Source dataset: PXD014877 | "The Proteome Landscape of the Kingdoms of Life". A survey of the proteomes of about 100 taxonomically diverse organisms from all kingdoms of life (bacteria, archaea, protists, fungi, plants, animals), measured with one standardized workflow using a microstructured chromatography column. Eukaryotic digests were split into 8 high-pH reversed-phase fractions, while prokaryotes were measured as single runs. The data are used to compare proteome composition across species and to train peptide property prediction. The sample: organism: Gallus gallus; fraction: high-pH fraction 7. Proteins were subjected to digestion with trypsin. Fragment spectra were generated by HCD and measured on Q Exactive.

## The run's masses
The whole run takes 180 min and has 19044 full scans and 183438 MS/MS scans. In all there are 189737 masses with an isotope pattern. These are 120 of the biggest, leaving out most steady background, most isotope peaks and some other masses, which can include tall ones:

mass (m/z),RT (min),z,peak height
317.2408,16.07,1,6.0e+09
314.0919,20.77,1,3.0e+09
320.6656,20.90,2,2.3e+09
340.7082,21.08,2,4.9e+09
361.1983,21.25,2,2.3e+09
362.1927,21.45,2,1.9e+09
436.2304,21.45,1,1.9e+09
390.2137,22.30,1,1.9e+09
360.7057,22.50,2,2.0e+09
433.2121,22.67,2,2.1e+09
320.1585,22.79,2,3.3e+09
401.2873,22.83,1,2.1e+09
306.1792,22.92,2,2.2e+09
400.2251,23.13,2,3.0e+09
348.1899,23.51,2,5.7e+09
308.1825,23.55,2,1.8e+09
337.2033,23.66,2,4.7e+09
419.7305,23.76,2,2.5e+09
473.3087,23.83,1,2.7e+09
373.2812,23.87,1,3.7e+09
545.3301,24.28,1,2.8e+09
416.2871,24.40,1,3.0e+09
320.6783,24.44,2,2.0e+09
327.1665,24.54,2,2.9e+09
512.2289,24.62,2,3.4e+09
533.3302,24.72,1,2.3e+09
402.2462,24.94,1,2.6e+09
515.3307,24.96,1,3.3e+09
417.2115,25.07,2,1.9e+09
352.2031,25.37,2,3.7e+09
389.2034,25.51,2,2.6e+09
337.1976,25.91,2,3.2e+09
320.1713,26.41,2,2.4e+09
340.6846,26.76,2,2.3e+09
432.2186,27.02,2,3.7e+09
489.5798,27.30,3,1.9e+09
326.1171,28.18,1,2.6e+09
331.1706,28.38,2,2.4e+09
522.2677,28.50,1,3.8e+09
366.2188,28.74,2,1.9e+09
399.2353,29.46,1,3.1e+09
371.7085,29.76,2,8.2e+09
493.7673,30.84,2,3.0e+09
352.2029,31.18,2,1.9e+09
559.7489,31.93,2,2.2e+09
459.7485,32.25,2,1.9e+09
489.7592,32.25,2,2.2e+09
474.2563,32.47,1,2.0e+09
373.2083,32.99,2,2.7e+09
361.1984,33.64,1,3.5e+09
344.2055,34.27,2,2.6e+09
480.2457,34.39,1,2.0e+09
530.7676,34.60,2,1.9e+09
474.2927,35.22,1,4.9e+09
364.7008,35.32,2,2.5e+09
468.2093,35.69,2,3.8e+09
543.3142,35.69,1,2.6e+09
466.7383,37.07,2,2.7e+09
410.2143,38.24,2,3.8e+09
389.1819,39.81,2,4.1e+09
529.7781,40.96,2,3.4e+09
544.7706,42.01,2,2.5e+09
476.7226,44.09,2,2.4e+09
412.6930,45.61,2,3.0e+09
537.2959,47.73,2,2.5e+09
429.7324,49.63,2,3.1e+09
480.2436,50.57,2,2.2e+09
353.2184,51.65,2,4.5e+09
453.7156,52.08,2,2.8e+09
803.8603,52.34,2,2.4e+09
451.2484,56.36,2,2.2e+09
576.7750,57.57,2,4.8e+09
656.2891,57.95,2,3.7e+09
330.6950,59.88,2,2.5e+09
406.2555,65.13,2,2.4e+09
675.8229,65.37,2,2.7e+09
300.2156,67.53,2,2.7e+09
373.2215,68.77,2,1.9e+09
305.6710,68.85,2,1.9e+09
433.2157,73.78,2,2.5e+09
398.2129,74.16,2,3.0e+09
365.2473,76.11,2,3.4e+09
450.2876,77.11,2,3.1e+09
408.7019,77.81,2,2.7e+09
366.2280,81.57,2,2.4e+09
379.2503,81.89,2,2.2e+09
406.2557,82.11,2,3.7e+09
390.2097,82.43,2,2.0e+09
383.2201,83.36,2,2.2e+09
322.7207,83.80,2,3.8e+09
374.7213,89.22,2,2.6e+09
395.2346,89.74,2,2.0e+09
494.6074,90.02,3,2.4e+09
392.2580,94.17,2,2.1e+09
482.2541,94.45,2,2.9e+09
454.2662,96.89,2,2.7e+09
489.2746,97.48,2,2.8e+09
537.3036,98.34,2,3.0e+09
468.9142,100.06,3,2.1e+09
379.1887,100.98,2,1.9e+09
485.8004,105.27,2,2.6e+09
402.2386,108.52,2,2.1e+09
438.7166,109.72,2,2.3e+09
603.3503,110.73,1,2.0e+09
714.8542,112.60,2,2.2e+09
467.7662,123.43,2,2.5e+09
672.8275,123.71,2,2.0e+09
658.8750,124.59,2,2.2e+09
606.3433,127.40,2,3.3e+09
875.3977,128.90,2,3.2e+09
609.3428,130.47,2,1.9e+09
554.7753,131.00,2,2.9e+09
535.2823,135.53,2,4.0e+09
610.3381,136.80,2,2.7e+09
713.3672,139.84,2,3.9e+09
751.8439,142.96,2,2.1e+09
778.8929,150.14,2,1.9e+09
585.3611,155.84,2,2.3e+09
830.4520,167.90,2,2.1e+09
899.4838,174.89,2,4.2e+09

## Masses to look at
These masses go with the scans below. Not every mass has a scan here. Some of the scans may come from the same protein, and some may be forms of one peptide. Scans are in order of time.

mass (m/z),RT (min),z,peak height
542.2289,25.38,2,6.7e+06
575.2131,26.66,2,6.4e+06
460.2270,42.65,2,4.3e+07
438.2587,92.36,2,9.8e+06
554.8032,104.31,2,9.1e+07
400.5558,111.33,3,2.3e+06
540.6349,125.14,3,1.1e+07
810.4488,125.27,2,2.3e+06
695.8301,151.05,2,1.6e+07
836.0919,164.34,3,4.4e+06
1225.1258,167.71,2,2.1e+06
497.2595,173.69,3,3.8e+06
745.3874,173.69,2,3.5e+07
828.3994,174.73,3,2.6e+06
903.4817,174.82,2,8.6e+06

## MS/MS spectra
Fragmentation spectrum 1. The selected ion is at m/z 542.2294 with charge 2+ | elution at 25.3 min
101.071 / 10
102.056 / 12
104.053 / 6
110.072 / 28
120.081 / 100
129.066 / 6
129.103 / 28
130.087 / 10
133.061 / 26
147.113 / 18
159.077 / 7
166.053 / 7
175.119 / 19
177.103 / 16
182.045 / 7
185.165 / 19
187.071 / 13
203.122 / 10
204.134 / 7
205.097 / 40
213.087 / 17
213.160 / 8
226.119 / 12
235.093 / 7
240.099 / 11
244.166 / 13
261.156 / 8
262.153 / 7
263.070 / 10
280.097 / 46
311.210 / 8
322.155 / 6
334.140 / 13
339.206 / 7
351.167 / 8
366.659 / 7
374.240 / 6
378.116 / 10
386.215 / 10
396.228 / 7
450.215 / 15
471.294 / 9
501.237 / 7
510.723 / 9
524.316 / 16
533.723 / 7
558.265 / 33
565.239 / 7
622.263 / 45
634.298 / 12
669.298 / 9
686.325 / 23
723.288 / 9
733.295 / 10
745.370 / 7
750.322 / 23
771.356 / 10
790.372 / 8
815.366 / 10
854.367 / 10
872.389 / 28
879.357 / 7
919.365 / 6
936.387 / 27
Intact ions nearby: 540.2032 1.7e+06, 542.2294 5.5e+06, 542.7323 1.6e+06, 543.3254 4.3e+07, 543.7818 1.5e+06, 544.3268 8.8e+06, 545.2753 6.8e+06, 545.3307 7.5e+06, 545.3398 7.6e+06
Proposed peptide: FGEQGDQM[+15.9949]R
How sure: very strong, 99%
Source protein: tRNA selenocysteine-associated protein 1 (C2H6orf52, A0A1D5NX87)
Peak identities: Q immonium at 101.07; E immonium at 102.06; M immonium at 104.05; F immonium at 120.08; y(1) at 175.12; a(2) at 177.10; b(2) at 205.10; y(2) at 322.16; b(3) at 334.14; y(6)-H2O²⁺ at 366.66; y(3)-CH4SO at 386.22; y(3) at 450.22; prec-NH3²⁺ at 533.72; y(5)-CH4SO at 558.27; y(4) at 565.24; y(5) at 622.26; y(6)-CH4SO at 686.33; y(6)-NH3 at 733.30; y(6) at 750.32; y(7)-CH4SO at 815.37; y(8)-CH4SO at 872.39; y(7) at 879.36; y(8)-NH3 at 919.37; y(8) at 936.39

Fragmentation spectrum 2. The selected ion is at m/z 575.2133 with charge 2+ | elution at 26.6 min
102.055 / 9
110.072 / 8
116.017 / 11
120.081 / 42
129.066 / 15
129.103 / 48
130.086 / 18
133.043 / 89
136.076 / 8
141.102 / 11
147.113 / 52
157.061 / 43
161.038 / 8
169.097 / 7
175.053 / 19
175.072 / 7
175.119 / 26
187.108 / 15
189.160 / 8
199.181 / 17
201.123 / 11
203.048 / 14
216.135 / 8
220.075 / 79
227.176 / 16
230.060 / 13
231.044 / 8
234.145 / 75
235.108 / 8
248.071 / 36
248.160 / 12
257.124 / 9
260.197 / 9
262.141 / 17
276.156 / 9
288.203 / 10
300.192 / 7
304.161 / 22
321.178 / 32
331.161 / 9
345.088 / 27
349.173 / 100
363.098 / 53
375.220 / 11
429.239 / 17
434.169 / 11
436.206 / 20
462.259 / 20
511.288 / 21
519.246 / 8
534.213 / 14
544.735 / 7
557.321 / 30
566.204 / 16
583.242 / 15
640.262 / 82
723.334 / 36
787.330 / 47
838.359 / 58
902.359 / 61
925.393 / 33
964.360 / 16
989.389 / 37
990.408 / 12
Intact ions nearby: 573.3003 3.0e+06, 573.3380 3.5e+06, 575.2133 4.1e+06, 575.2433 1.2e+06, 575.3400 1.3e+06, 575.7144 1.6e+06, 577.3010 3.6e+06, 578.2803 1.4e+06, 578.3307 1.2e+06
Proposed peptide: C[+57.0215]SDFGM[+15.9949]DSSK
How sure: very strong, 99%
Source protein: Propionyl-CoA carboxylase beta chain, mitochondrial (PCCB, A0A8V0ZX51)
Peak identities: F immonium at 120.08; y(1)-H2O at 129.10; y(1)-NH3 at 130.09; a(1) at 133.04; y(1) at 147.11; SS-H2O internal at 157.06; SS internal at 175.07; y(2)-H2O at 216.14; a(2) at 220.08; b(2)-H2O at 230.06; y(2) at 234.15; b(2) at 248.07; y(3) at 321.18; b(3)-H2O at 345.09; b(3) at 363.10; y(4) at 436.21; y(5)-CH4SO at 519.25; prec-H2O²⁺ at 566.20; y(5) at 583.24; y(6) at 640.26; y(7)-CH4SO at 723.33; y(7) at 787.33; y(8)-CH4SO at 838.36; y(8) at 902.36; y(9)-CH4SO at 925.39; y(9) at 989.39

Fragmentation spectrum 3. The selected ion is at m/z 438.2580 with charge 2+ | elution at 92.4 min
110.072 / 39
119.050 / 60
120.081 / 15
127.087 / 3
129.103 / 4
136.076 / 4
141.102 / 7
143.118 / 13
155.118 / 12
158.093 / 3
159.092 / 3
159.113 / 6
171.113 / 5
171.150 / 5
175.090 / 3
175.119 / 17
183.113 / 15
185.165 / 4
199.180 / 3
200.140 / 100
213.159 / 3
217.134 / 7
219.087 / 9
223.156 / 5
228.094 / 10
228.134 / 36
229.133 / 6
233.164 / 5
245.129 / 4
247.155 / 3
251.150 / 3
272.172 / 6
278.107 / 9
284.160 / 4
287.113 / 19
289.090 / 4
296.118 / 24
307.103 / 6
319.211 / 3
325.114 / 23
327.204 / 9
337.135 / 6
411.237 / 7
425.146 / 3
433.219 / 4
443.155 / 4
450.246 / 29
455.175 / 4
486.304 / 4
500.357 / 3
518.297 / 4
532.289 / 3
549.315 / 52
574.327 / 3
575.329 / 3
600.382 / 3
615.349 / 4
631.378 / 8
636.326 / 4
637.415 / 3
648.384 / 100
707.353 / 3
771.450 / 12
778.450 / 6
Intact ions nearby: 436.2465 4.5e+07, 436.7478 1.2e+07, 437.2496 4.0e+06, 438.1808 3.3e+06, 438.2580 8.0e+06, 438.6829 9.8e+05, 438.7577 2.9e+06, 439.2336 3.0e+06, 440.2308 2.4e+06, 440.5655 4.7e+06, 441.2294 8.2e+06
Proposed peptide: NIVVGFAR
How sure: moderate, 65%
Runners-up: other (very weak, 35%)
Source protein: Propionyl-CoA carboxylase beta chain, mitochondrial (PCCB, A0A8V0ZX51), if the peptide is right
Peak identities: F immonium at 120.08; y(1)-NH3 at 158.09; y(1) at 175.12; IV-CO internal at 185.17; a(2) at 200.14; IV internal at 213.16; b(2) at 228.13; y(2)-NH3 at 229.13; b(3) at 327.20; y(4)-NH3 at 433.22; y(4) at 450.25; y(5)-NH3 at 532.29; y(5) at 549.32; y(6) at 648.38

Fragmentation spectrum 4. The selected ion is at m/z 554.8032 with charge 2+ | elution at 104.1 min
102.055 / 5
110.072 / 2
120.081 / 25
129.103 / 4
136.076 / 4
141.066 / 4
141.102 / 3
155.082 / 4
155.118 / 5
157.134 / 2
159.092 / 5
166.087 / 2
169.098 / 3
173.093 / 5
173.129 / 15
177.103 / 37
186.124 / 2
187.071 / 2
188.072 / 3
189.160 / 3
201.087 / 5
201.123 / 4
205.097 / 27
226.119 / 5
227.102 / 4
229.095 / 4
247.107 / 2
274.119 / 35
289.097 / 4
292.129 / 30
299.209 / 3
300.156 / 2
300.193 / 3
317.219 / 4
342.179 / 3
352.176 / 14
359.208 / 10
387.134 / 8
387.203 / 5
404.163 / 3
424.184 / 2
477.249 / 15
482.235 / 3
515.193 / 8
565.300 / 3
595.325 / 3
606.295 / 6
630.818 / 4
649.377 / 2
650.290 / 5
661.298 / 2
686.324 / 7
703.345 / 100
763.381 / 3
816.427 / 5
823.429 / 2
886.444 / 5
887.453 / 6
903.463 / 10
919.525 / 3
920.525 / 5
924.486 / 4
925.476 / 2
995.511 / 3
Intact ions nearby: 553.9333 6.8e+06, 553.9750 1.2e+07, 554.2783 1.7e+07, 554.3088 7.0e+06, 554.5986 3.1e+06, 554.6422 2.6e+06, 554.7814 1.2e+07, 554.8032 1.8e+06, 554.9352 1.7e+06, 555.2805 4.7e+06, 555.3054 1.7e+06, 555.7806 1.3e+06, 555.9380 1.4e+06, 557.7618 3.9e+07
Proposed peptide: IATDLLGYSR
How sure: strong, 90%
Source protein: tRNA selenocysteine-associated protein 1 (C2H6orf52, A0A1D5NX87)
Peak identities: Y immonium at 136.08; a(2) at 157.13; y(4) at 482.24; y(5) at 595.33; y(7) at 823.43; y(8) at 924.49; y(9) at 995.51

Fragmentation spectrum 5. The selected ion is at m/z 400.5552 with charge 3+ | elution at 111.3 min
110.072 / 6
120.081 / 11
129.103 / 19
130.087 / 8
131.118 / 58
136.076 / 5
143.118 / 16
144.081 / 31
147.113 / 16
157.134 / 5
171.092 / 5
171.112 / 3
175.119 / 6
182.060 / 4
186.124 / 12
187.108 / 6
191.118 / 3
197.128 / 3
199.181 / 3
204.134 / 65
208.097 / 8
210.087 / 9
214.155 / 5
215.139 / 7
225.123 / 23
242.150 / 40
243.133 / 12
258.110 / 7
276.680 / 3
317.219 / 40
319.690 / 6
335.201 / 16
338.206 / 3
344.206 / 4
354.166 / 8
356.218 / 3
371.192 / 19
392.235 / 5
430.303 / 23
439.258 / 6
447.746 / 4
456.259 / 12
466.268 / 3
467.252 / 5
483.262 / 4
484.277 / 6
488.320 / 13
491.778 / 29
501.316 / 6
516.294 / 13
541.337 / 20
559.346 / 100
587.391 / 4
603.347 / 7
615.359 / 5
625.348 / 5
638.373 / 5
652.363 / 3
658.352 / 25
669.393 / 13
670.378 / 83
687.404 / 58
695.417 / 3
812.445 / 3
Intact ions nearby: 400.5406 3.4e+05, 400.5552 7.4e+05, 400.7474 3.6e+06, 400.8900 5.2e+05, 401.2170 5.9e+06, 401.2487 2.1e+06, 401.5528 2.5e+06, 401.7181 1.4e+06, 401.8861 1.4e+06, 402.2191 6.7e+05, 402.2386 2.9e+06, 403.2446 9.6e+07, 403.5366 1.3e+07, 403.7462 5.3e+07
Proposed peptide: GIYDIHVNLR
How sure: strong, 90%
Source protein: Chloride channel protein (CLCN6, A0A8V0Z1Q1)
Peak identities: H immonium at 110.07; Y immonium at 136.08; a(2) at 143.12; b(2) at 171.11; y(1) at 175.12; y(5)²⁺ at 319.69; y(4) at 501.32; y(5) at 638.37

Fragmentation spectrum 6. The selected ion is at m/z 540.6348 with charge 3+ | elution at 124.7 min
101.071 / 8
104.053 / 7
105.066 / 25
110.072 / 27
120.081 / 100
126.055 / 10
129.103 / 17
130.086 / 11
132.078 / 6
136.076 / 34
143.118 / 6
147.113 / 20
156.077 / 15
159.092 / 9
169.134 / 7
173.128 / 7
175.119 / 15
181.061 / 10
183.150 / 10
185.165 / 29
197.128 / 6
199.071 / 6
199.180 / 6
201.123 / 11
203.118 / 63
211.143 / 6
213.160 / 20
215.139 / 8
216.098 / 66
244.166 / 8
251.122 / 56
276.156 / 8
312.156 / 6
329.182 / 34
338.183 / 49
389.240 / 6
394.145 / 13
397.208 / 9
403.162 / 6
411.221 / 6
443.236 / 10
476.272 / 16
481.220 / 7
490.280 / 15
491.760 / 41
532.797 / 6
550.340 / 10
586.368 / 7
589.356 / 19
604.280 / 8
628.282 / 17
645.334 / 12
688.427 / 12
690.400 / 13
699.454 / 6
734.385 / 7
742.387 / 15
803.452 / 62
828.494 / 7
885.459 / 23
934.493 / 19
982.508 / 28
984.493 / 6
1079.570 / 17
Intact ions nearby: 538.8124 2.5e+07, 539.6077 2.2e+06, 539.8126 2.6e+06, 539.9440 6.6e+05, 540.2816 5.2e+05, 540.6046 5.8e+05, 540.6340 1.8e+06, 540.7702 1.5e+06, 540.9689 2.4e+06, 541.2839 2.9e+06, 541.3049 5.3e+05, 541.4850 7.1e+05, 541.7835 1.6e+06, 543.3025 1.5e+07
Proposed peptide: SQLVLPPPVHVDYR
How sure: very strong, 99%
Source protein: General transcription factor IIH subunit 3 (GTF2H3, A0A8V1A6S6)
Peak identities: Q immonium at 101.07; H immonium at 110.07; Y immonium at 136.08; y(1) at 175.12; b(2)-NH3 at 199.07; b(2) at 216.10; b(3)-NH3 at 312.16; b(3) at 329.18; y(2) at 338.18; b(4)-NH3 at 411.22; y(7)²⁺ at 443.24; y(8)²⁺ at 491.76; PPVHVD internal at 645.33; y(7) at 885.46; y(8) at 982.51; y(9) at 1079.57

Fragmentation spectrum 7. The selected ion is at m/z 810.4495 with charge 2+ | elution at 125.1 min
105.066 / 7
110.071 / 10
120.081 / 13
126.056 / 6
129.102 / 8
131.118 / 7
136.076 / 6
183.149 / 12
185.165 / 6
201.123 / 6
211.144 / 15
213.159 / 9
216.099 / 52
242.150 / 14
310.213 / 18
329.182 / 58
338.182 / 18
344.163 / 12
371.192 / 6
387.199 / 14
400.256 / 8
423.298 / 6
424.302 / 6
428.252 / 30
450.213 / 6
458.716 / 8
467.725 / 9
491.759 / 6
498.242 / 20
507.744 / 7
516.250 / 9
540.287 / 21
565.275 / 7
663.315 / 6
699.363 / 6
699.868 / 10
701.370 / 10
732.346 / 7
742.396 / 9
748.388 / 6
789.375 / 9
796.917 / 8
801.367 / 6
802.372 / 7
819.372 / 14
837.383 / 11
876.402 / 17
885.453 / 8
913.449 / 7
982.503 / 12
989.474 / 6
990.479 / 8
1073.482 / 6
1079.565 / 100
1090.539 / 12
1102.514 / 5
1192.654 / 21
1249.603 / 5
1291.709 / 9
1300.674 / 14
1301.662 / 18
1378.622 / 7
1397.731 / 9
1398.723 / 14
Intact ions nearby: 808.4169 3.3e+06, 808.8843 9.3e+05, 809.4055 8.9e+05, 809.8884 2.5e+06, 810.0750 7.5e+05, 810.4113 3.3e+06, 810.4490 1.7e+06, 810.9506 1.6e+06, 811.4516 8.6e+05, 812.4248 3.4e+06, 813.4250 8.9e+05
Same neutral mass as scan 6, at another charge and at about the same time. Recurring here: that scan's b(2), b(3), y(2), y(7), y(8), y(8)²⁺ and y(9).
Proposed peptide: SQLVLPPPVHVDYR
How sure: very strong, 99%
Source protein: General transcription factor IIH subunit 3 (GTF2H3, A0A8V1A6S6)
Peak identities: H immonium at 110.07; Y immonium at 136.08; LP-CO internal at 183.15; LV-CO internal at 185.17; LP internal at 211.14; LV internal at 213.16; b(2) at 216.10; QL internal at 242.15; VLP internal at 310.21; b(3) at 329.18; y(2) at 338.18; a(4) at 400.26; LVLP internal at 423.30; b(4) at 428.25; y(8)²⁺ at 491.76; y(9)²⁺ at 540.29; y(7) at 885.45; y(8) at 982.50; y(9) at 1079.57; y(10) at 1192.65; y(11) at 1291.71

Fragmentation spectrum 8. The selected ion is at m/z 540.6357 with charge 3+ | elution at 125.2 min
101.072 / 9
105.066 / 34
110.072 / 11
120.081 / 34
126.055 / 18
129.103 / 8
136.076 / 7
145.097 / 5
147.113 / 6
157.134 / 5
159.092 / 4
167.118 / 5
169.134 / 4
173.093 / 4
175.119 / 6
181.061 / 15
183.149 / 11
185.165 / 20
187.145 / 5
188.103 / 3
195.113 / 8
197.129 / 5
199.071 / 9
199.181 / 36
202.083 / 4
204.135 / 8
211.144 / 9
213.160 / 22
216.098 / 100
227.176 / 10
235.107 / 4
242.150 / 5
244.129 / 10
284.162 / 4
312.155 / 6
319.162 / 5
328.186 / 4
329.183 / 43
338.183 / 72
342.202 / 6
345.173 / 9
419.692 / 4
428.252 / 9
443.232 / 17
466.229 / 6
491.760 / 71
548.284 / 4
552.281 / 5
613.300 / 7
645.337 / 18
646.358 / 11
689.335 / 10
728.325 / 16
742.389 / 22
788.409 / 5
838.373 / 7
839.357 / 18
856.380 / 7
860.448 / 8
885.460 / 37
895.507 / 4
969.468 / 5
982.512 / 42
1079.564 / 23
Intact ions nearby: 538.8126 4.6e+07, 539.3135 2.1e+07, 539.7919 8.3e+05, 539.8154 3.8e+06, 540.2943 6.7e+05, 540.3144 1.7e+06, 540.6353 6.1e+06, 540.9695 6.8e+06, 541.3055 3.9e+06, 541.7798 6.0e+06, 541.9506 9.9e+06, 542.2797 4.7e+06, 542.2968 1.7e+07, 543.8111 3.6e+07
The same neutral mass as scan 7, in a different charge state and at about the same time. Shared peaks include that scan's b(2), b(3), b(4), y(2), y(7), y(8), y(8)²⁺ and y(9).
Proposed peptide: SQLVLPPPVHVDYR
How sure: very strong, 99%
Source protein: General transcription factor IIH subunit 3 (GTF2H3, A0A8V1A6S6)
Peak identities: Q immonium at 101.07; H immonium at 110.07; Y immonium at 136.08; PP-CO internal at 167.12; PV-CO internal at 169.13; y(1) at 175.12; LP-CO internal at 183.15; LV-CO internal at 185.17; a(2) at 188.10; PP internal at 195.11; PV internal at 197.13; b(2)-NH3 at 199.07; LP internal at 211.14; LV internal at 213.16; b(2) at 216.10; QL internal at 242.15; b(3)-NH3 at 312.16; b(3) at 329.18; y(2) at 338.18; y(5)²⁺ at 345.17; b(4) at 428.25; y(7)²⁺ at 443.23; y(8)²⁺ at 491.76; PVHVD internal at 548.28; y(4) at 552.28; PPVHVD internal at 645.34; y(11)²⁺ at 646.36; y(5) at 689.34; y(6) at 788.41; y(7) at 885.46; y(8) at 982.51; y(9) at 1079.56

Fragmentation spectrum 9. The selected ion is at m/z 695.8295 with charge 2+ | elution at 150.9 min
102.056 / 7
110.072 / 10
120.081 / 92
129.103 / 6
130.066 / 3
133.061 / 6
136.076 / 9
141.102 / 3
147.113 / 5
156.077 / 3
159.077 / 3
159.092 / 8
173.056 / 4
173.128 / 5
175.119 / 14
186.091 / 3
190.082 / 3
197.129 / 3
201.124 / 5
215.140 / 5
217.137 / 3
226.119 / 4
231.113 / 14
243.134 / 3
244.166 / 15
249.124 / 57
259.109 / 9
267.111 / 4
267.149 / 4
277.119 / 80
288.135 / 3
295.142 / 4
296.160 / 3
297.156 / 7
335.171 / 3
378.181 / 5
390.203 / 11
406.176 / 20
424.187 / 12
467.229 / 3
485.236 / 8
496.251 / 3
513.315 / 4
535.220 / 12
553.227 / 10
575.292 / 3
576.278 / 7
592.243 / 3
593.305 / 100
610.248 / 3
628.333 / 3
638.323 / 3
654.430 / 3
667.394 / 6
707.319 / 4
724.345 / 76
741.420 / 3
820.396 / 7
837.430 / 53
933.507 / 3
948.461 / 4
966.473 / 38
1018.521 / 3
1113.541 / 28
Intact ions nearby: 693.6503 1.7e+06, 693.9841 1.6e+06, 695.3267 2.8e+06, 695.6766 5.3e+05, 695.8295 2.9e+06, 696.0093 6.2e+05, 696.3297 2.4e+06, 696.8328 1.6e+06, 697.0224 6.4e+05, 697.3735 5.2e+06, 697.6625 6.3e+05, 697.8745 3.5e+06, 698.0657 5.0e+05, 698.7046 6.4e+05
Proposed peptide: EFFEIMPSYAR as its M+1 isotope
How sure: very strong, 99%
Source protein: Propionyl-CoA carboxylase beta chain, mitochondrial (PCCB, A0A8V0ZX51)
Peak identities: a(1) at 102.06; F immonium at 120.08; Y immonium at 136.08; y(1) at 175.12; EI-CO internal at 215.14; EI internal at 243.13; a(2) at 249.12; b(2)-H2O at 259.11; FF-CO internal at 267.15; b(2) at 277.12; FF internal at 295.14; y(5)²⁺ at 297.16; FEI internal at 390.20; b(3)-H2O at 406.18; b(3) at 424.19; y(4) at 496.25; b(4)-H2O at 535.22; b(4) at 553.23; y(5)-H2O at 575.29; y(5)-NH3 at 576.28; y(5) at 593.31; y(6)-NH3 at 707.32; y(6) at 724.35; y(7)-NH3 at 820.40; y(7) at 837.43; y(8)-H2O at 948.46; y(8) at 966.47; y(9) at 1113.54

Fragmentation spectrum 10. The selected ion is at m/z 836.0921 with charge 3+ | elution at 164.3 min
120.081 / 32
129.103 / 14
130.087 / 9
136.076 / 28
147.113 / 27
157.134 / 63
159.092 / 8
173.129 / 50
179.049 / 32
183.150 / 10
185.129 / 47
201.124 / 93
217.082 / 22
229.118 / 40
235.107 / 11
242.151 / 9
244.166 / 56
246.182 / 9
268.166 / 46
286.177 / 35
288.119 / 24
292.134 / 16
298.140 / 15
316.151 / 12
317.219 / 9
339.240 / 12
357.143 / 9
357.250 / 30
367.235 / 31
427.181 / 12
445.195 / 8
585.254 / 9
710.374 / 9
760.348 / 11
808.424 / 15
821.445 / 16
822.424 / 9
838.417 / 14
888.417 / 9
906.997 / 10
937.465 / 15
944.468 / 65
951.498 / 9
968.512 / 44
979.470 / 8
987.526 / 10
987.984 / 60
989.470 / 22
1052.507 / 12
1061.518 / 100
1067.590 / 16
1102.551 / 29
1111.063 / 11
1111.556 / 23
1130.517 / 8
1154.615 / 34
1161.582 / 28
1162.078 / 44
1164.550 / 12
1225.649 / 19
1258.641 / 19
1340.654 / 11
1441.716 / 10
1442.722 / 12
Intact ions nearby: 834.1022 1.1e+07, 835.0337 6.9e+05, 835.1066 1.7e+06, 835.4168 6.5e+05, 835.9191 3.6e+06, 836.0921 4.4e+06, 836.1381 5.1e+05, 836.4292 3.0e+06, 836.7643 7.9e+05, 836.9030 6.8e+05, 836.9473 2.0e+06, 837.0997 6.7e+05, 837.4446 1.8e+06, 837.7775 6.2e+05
Proposed peptide: AITVFSPDGH[+57.0215]LFQVEYAQEAVK
How sure: moderate, 65%
Runners-up: other (very weak, 35%)
Source protein: Proteasome subunit alpha type-7 (PSMA7, O13268) (or a close relative), if the peptide is right
Peak identities: F immonium at 120.08; y(1)-H2O at 129.10; y(1)-NH3 at 130.09; Y immonium at 136.08; y(1) at 147.11; a(2) at 157.13; TV-CO internal at 173.13; b(2) at 185.13; TV internal at 201.12; VE internal at 229.12; FS internal at 235.11; y(2) at 246.18; b(3)-H2O at 268.17; b(3) at 286.18; y(3) at 317.22; SPDG internal at 357.14; b(4)-H2O at 367.24; y(7) at 808.42; y(8) at 937.47; y(16)²⁺ at 944.47; y(17)-NH3²⁺ at 979.47; y(17)²⁺ at 987.98; y(18)-H2O²⁺ at 1052.51; y(18)²⁺ at 1061.52; y(19)²⁺ at 1111.06; y(19)²⁺ M+1 at 1111.56; y(20)²⁺ at 1161.58; y(20)²⁺ M+1 at 1162.08

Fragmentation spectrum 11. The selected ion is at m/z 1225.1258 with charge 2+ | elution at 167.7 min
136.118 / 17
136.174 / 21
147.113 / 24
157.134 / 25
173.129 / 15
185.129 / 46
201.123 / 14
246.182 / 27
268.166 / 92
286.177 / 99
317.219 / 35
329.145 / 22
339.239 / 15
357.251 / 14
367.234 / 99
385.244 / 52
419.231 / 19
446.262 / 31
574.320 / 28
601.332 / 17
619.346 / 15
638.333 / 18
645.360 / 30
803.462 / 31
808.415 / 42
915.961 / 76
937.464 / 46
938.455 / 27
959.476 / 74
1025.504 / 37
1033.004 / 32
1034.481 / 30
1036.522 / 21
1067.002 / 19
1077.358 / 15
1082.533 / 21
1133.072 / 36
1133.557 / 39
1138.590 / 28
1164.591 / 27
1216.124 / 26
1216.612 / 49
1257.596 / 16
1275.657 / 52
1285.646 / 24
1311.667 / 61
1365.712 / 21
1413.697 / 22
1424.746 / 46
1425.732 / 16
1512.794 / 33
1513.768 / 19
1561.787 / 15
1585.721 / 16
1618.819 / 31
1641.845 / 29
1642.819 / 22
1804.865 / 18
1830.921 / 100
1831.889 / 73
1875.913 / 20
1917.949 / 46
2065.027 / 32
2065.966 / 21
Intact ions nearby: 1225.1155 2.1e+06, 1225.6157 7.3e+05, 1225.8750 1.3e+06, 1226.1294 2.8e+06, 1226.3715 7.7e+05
Proposed peptide: AITVFSPDGHLFQVEYAQEAVK
How sure: very strong, 99%
Source protein: Proteasome subunit alpha type-7 (PSMA7, O13268) (or a close relative)
Peak identities: y(1) at 147.11; a(2) at 157.13; TV-CO internal at 173.13; b(2) at 185.13; TV internal at 201.12; y(2) at 246.18; b(3)-H2O at 268.17; b(3) at 286.18; y(3) at 317.22; AQE internal at 329.15; a(4) at 357.25; b(4)-H2O at 367.23; b(4) at 385.24; y(4) at 446.26; y(5) at 574.32; b(6)-H2O at 601.33; b(6) at 619.35; y(6) at 645.36; y(7) at 808.42; y(16)²⁺ at 915.96; y(8) at 937.46; b(17)²⁺ at 938.46; y(17)²⁺ at 959.48; b(10) at 1025.50; y(18)²⁺ at 1033.00; y(9) at 1036.52; b(19)²⁺ at 1067.00; y(19)²⁺ at 1082.53; y(20)²⁺ at 1133.07; b(11) at 1138.59; y(10) at 1164.59; prec-H2O²⁺ at 1216.12; prec-NH3²⁺ at 1216.61; b(12) at 1285.65; y(11) at 1311.67; b(13) at 1413.70; y(12) at 1424.75; b(14) at 1512.79; y(13) at 1561.79; y(14) at 1618.82; b(15) at 1641.85; b(16) at 1804.87; y(16) at 1830.92; b(17) at 1875.91; y(17) at 1917.95; y(18) at 2065.03

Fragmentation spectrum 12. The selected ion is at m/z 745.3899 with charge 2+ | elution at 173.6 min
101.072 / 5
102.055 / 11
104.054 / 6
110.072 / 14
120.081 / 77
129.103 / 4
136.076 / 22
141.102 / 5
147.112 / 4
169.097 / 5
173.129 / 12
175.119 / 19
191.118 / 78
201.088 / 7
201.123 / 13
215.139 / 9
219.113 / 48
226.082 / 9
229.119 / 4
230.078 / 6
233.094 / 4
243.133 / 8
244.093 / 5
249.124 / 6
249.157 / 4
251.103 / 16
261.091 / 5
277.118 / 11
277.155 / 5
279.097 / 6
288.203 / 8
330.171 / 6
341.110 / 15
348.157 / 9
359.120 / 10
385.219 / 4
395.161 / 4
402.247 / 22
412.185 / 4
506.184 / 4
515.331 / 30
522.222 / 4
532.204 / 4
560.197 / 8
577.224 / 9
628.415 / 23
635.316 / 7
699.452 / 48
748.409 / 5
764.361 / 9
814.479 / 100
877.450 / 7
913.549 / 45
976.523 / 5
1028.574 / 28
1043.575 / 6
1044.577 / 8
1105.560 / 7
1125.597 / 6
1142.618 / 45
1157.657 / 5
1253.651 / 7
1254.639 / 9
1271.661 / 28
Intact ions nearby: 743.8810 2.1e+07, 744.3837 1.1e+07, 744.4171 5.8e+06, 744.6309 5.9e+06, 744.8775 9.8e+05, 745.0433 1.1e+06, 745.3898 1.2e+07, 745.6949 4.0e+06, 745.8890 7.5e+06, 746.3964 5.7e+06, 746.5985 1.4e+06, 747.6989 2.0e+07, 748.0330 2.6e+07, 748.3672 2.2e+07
Proposed peptide: AFENDVDALLNLR
How sure: strong, 90%
Source protein: Propionyl-CoA carboxylase beta chain, mitochondrial (PCCB, A0A8V0ZX51)
Peak identities: E immonium at 102.06; F immonium at 120.08; y(1) at 175.12; a(2) at 191.12; b(2) at 219.11; EN-H2O internal at 226.08; ND internal at 230.08; EN internal at 244.09; FE-CO internal at 249.12; FE internal at 277.12; y(2) at 288.20; END-H2O internal at 341.11; b(3) at 348.16; END internal at 359.12; y(3)-NH3 at 385.22; y(3) at 402.25; y(4) at 515.33; b(5)-NH3 at 560.20; b(5) at 577.22; y(5) at 628.42; y(6) at 699.45; y(7) at 814.48; y(8) at 913.55; y(9) at 1028.57; y(10)-NH3 at 1125.60; y(10) at 1142.62; y(11)-H2O at 1253.65; y(11)-NH3 at 1254.64; y(11) at 1271.66

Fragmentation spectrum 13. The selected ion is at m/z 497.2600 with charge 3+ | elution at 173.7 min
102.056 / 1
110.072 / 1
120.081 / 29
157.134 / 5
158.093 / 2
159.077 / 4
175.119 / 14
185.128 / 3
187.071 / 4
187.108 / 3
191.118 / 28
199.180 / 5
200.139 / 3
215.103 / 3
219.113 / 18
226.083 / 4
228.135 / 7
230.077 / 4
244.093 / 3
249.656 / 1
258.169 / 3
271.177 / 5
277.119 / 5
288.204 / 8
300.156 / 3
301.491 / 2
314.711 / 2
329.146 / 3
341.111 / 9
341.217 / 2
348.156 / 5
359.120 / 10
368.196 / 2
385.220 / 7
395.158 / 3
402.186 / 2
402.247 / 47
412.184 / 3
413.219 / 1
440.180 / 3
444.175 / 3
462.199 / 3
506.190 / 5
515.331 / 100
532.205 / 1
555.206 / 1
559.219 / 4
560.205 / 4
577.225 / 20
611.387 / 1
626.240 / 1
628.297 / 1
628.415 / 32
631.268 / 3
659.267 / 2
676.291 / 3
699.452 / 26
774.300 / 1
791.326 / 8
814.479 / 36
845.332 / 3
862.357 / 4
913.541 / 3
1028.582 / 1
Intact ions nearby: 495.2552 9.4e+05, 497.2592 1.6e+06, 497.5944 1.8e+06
The same neutral mass as scan 12, in a different charge state and at about the same time. Recurring here: scan 12's y(2), y(3), y(4), y(5), y(6), y(7), y(8) and y(9).
Proposed peptide: AFENDVDALLNLR
How sure: very strong, 99%
Source protein: Propionyl-CoA carboxylase beta chain, mitochondrial (PCCB, A0A8V0ZX51)
Peak identities: E immonium at 102.06; F immonium at 120.08; AL-CO internal at 157.13; y(1)-NH3 at 158.09; DA-CO internal at 159.08; y(1) at 175.12; AL internal at 185.13; DA internal at 187.07; DV-CO internal at 187.11; a(2) at 191.12; LN-CO internal at 200.14; DV internal at 215.10; b(2) at 219.11; EN-H2O internal at 226.08; LN internal at 228.14; ND internal at 230.08; EN internal at 244.09; y(4)-NH3²⁺ at 249.66; y(4)²⁺ at 258.17; y(2)-NH3 at 271.18; FE internal at 277.12; y(2) at 288.20; DAL internal at 300.16; y(5)²⁺ at 314.71; NDV internal at 329.15; END-H2O internal at 341.11; LLN internal at 341.22; b(3) at 348.16; END internal at 359.12; y(3)-NH3 at 385.22; y(3) at 402.25; NDVD internal at 444.18; b(4) at 462.20; FEND internal at 506.19; y(4) at 515.33; b(5)-H2O at 559.22; b(5)-NH3 at 560.21; b(5) at 577.23; y(5)-NH3 at 611.39; y(5) at 628.42; b(6)-NH3 at 659.27; b(6) at 676.29; y(6) at 699.45; b(7)-NH3 at 774.30; b(7) at 791.33; y(7) at 814.48; b(8)-NH3 at 845.33; b(8) at 862.36; y(8) at 913.54; y(9) at 1028.58

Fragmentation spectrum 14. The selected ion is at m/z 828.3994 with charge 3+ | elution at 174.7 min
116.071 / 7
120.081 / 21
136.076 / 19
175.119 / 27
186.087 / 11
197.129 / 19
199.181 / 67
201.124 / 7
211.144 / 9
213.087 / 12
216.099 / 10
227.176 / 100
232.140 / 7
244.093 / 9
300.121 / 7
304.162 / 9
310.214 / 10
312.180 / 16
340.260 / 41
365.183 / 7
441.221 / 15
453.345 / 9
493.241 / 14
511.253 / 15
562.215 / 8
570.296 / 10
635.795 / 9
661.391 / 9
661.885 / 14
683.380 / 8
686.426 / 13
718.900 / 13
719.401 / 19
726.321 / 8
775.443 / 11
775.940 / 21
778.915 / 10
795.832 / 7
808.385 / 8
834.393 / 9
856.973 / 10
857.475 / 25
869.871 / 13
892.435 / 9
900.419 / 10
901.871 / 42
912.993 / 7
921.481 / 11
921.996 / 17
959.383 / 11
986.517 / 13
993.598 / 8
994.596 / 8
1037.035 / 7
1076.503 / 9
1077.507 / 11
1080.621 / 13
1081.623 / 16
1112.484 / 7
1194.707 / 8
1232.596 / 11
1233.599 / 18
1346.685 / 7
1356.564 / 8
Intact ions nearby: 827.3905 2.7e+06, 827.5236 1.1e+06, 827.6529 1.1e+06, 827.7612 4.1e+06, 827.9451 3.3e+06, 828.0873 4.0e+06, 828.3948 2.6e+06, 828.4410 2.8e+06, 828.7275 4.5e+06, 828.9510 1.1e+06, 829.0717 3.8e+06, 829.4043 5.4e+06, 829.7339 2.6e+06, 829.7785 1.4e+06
Proposed peptide: ILLLLDPDSFDEYDM[+15.9949]FVEHR
How sure: very strong, 99%
Source protein: Propionyl-CoA carboxylase beta chain, mitochondrial (PCCB, A0A8V0ZX51)
Peak identities: F immonium at 120.08; Y immonium at 136.08; y(1) at 175.12; a(2) at 199.18; DP internal at 213.09; b(2) at 227.18; PDS internal at 300.12; y(2) at 312.18; b(3) at 340.26; y(3) at 441.22; b(4) at 453.35; PDSFD internal at 562.22; y(12)²⁺ at 795.83; y(6) at 834.39; y(14)-CH4SO²⁺ at 869.87; y(14)²⁺ at 901.87; y(15)²⁺ at 959.38; y(8) at 1112.48; y(10) at 1356.56

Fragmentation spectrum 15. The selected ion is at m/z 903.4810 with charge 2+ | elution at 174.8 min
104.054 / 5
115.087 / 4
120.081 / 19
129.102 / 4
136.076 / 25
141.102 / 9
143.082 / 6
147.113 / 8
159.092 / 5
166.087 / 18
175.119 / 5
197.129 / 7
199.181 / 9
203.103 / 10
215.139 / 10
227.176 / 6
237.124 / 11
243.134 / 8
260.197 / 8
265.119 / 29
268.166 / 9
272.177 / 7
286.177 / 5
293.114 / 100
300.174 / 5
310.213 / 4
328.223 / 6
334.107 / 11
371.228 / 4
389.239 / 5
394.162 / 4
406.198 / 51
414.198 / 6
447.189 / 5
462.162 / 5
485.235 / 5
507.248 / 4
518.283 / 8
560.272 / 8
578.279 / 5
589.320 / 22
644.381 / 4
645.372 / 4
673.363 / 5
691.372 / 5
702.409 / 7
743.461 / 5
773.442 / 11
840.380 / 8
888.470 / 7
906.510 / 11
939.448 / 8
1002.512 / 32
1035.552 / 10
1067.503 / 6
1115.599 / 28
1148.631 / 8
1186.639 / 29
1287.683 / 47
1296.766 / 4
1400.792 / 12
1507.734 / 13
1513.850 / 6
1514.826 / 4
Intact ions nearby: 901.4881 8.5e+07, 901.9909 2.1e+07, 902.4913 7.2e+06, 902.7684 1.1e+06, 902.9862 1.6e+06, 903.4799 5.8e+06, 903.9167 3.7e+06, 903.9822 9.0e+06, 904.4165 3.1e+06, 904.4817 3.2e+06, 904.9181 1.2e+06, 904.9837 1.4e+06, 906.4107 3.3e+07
Proposed peptide: YELLTAINDAIAEEIK
How sure: very strong, 99%
Source protein: General transcription factor IIH subunit 3 (GTF2H3, A0A8V1A6S6)
Peak identities: y(1)-H2O at 129.10; Y immonium at 136.08; y(1) at 147.11; LT-H2O internal at 197.13; LL-CO internal at 199.18; LT internal at 215.14; LL internal at 227.18; EL internal at 243.13; y(2) at 260.20; a(2) at 265.12; LTA-H2O internal at 268.17; LTA internal at 286.18; b(2) at 293.11; LLT-H2O internal at 310.21; LLT internal at 328.22; y(3)-H2O at 371.23; y(3) at 389.24; b(3) at 406.20; AIND internal at 414.20; y(4) at 518.28; y(5) at 589.32; b(6)-H2O at 673.36; b(6) at 691.37; y(6) at 702.41; y(7) at 773.44; y(8) at 888.47; y(9) at 1002.51; y(10) at 1115.60; y(11) at 1186.64; y(12) at 1287.68; y(14) at 1513.85
Apparently also in the isolation window: LWDDELEYVDQLLR (2+, m/z 903.95): y(1) at 175.12; b(2) at 300.17; y(7) at 906.51; y(8) at 1035.55; y(9) at 1148.63; y(12) at 1507.73

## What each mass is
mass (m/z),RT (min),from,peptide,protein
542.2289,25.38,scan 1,FGEQGDQM[+15.9949]R,C2H6orf52
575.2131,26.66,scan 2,C[+57.0215]SDFGM[+15.9949]DSSK,PCCB
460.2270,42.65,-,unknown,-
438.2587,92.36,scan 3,NIVVGFAR (uncertain),"PCCB, if the peptide is right"
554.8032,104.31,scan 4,IATDLLGYSR,C2H6orf52
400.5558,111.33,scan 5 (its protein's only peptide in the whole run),GIYDIHVNLR,CLCN6 (rests on one peptide)
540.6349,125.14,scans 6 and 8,SQLVLPPPVHVDYR,GTF2H3
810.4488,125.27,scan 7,SQLVLPPPVHVDYR,GTF2H3
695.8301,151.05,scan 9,EFFEIMPSYAR as its M+1 isotope,PCCB
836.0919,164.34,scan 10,AITVFSPDGH[+57.0215]LFQVEYAQEAVK (uncertain),"PSMA7 (or a close relative), if the peptide is right"
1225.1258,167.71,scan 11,AITVFSPDGHLFQVEYAQEAVK,PSMA7 (or a close relative)
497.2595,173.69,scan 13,AFENDVDALLNLR,PCCB
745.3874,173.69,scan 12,AFENDVDALLNLR,PCCB
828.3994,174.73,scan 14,ILLLLDPDSFDEYDM[+15.9949]FVEHR,PCCB
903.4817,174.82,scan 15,YELLTAINDAIAEEIK,GTF2H3

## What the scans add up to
- Scans 1 and 4: 2 peptides of tRNA selenocysteine-associated protein 1 (C2H6orf52, A0A1D5NX87). These scans cover residues 87-96 and 103-111 of its 261 residues.
- Scans 2, 9, 12, 13 and 14: 4 peptides of Propionyl-CoA carboxylase beta chain, mitochondrial (PCCB, A0A8V0ZX51). These scans cover residues 62-91, 252-264 and 320-330 of its 574 residues. Scan 3 may belong here too.
- Scans 6, 7, 8 and 15: 2 peptides of General transcription factor IIH subunit 3 (GTF2H3, A0A8V1A6S6). These scans cover residues 71-86 and 209-222 of its 278 residues.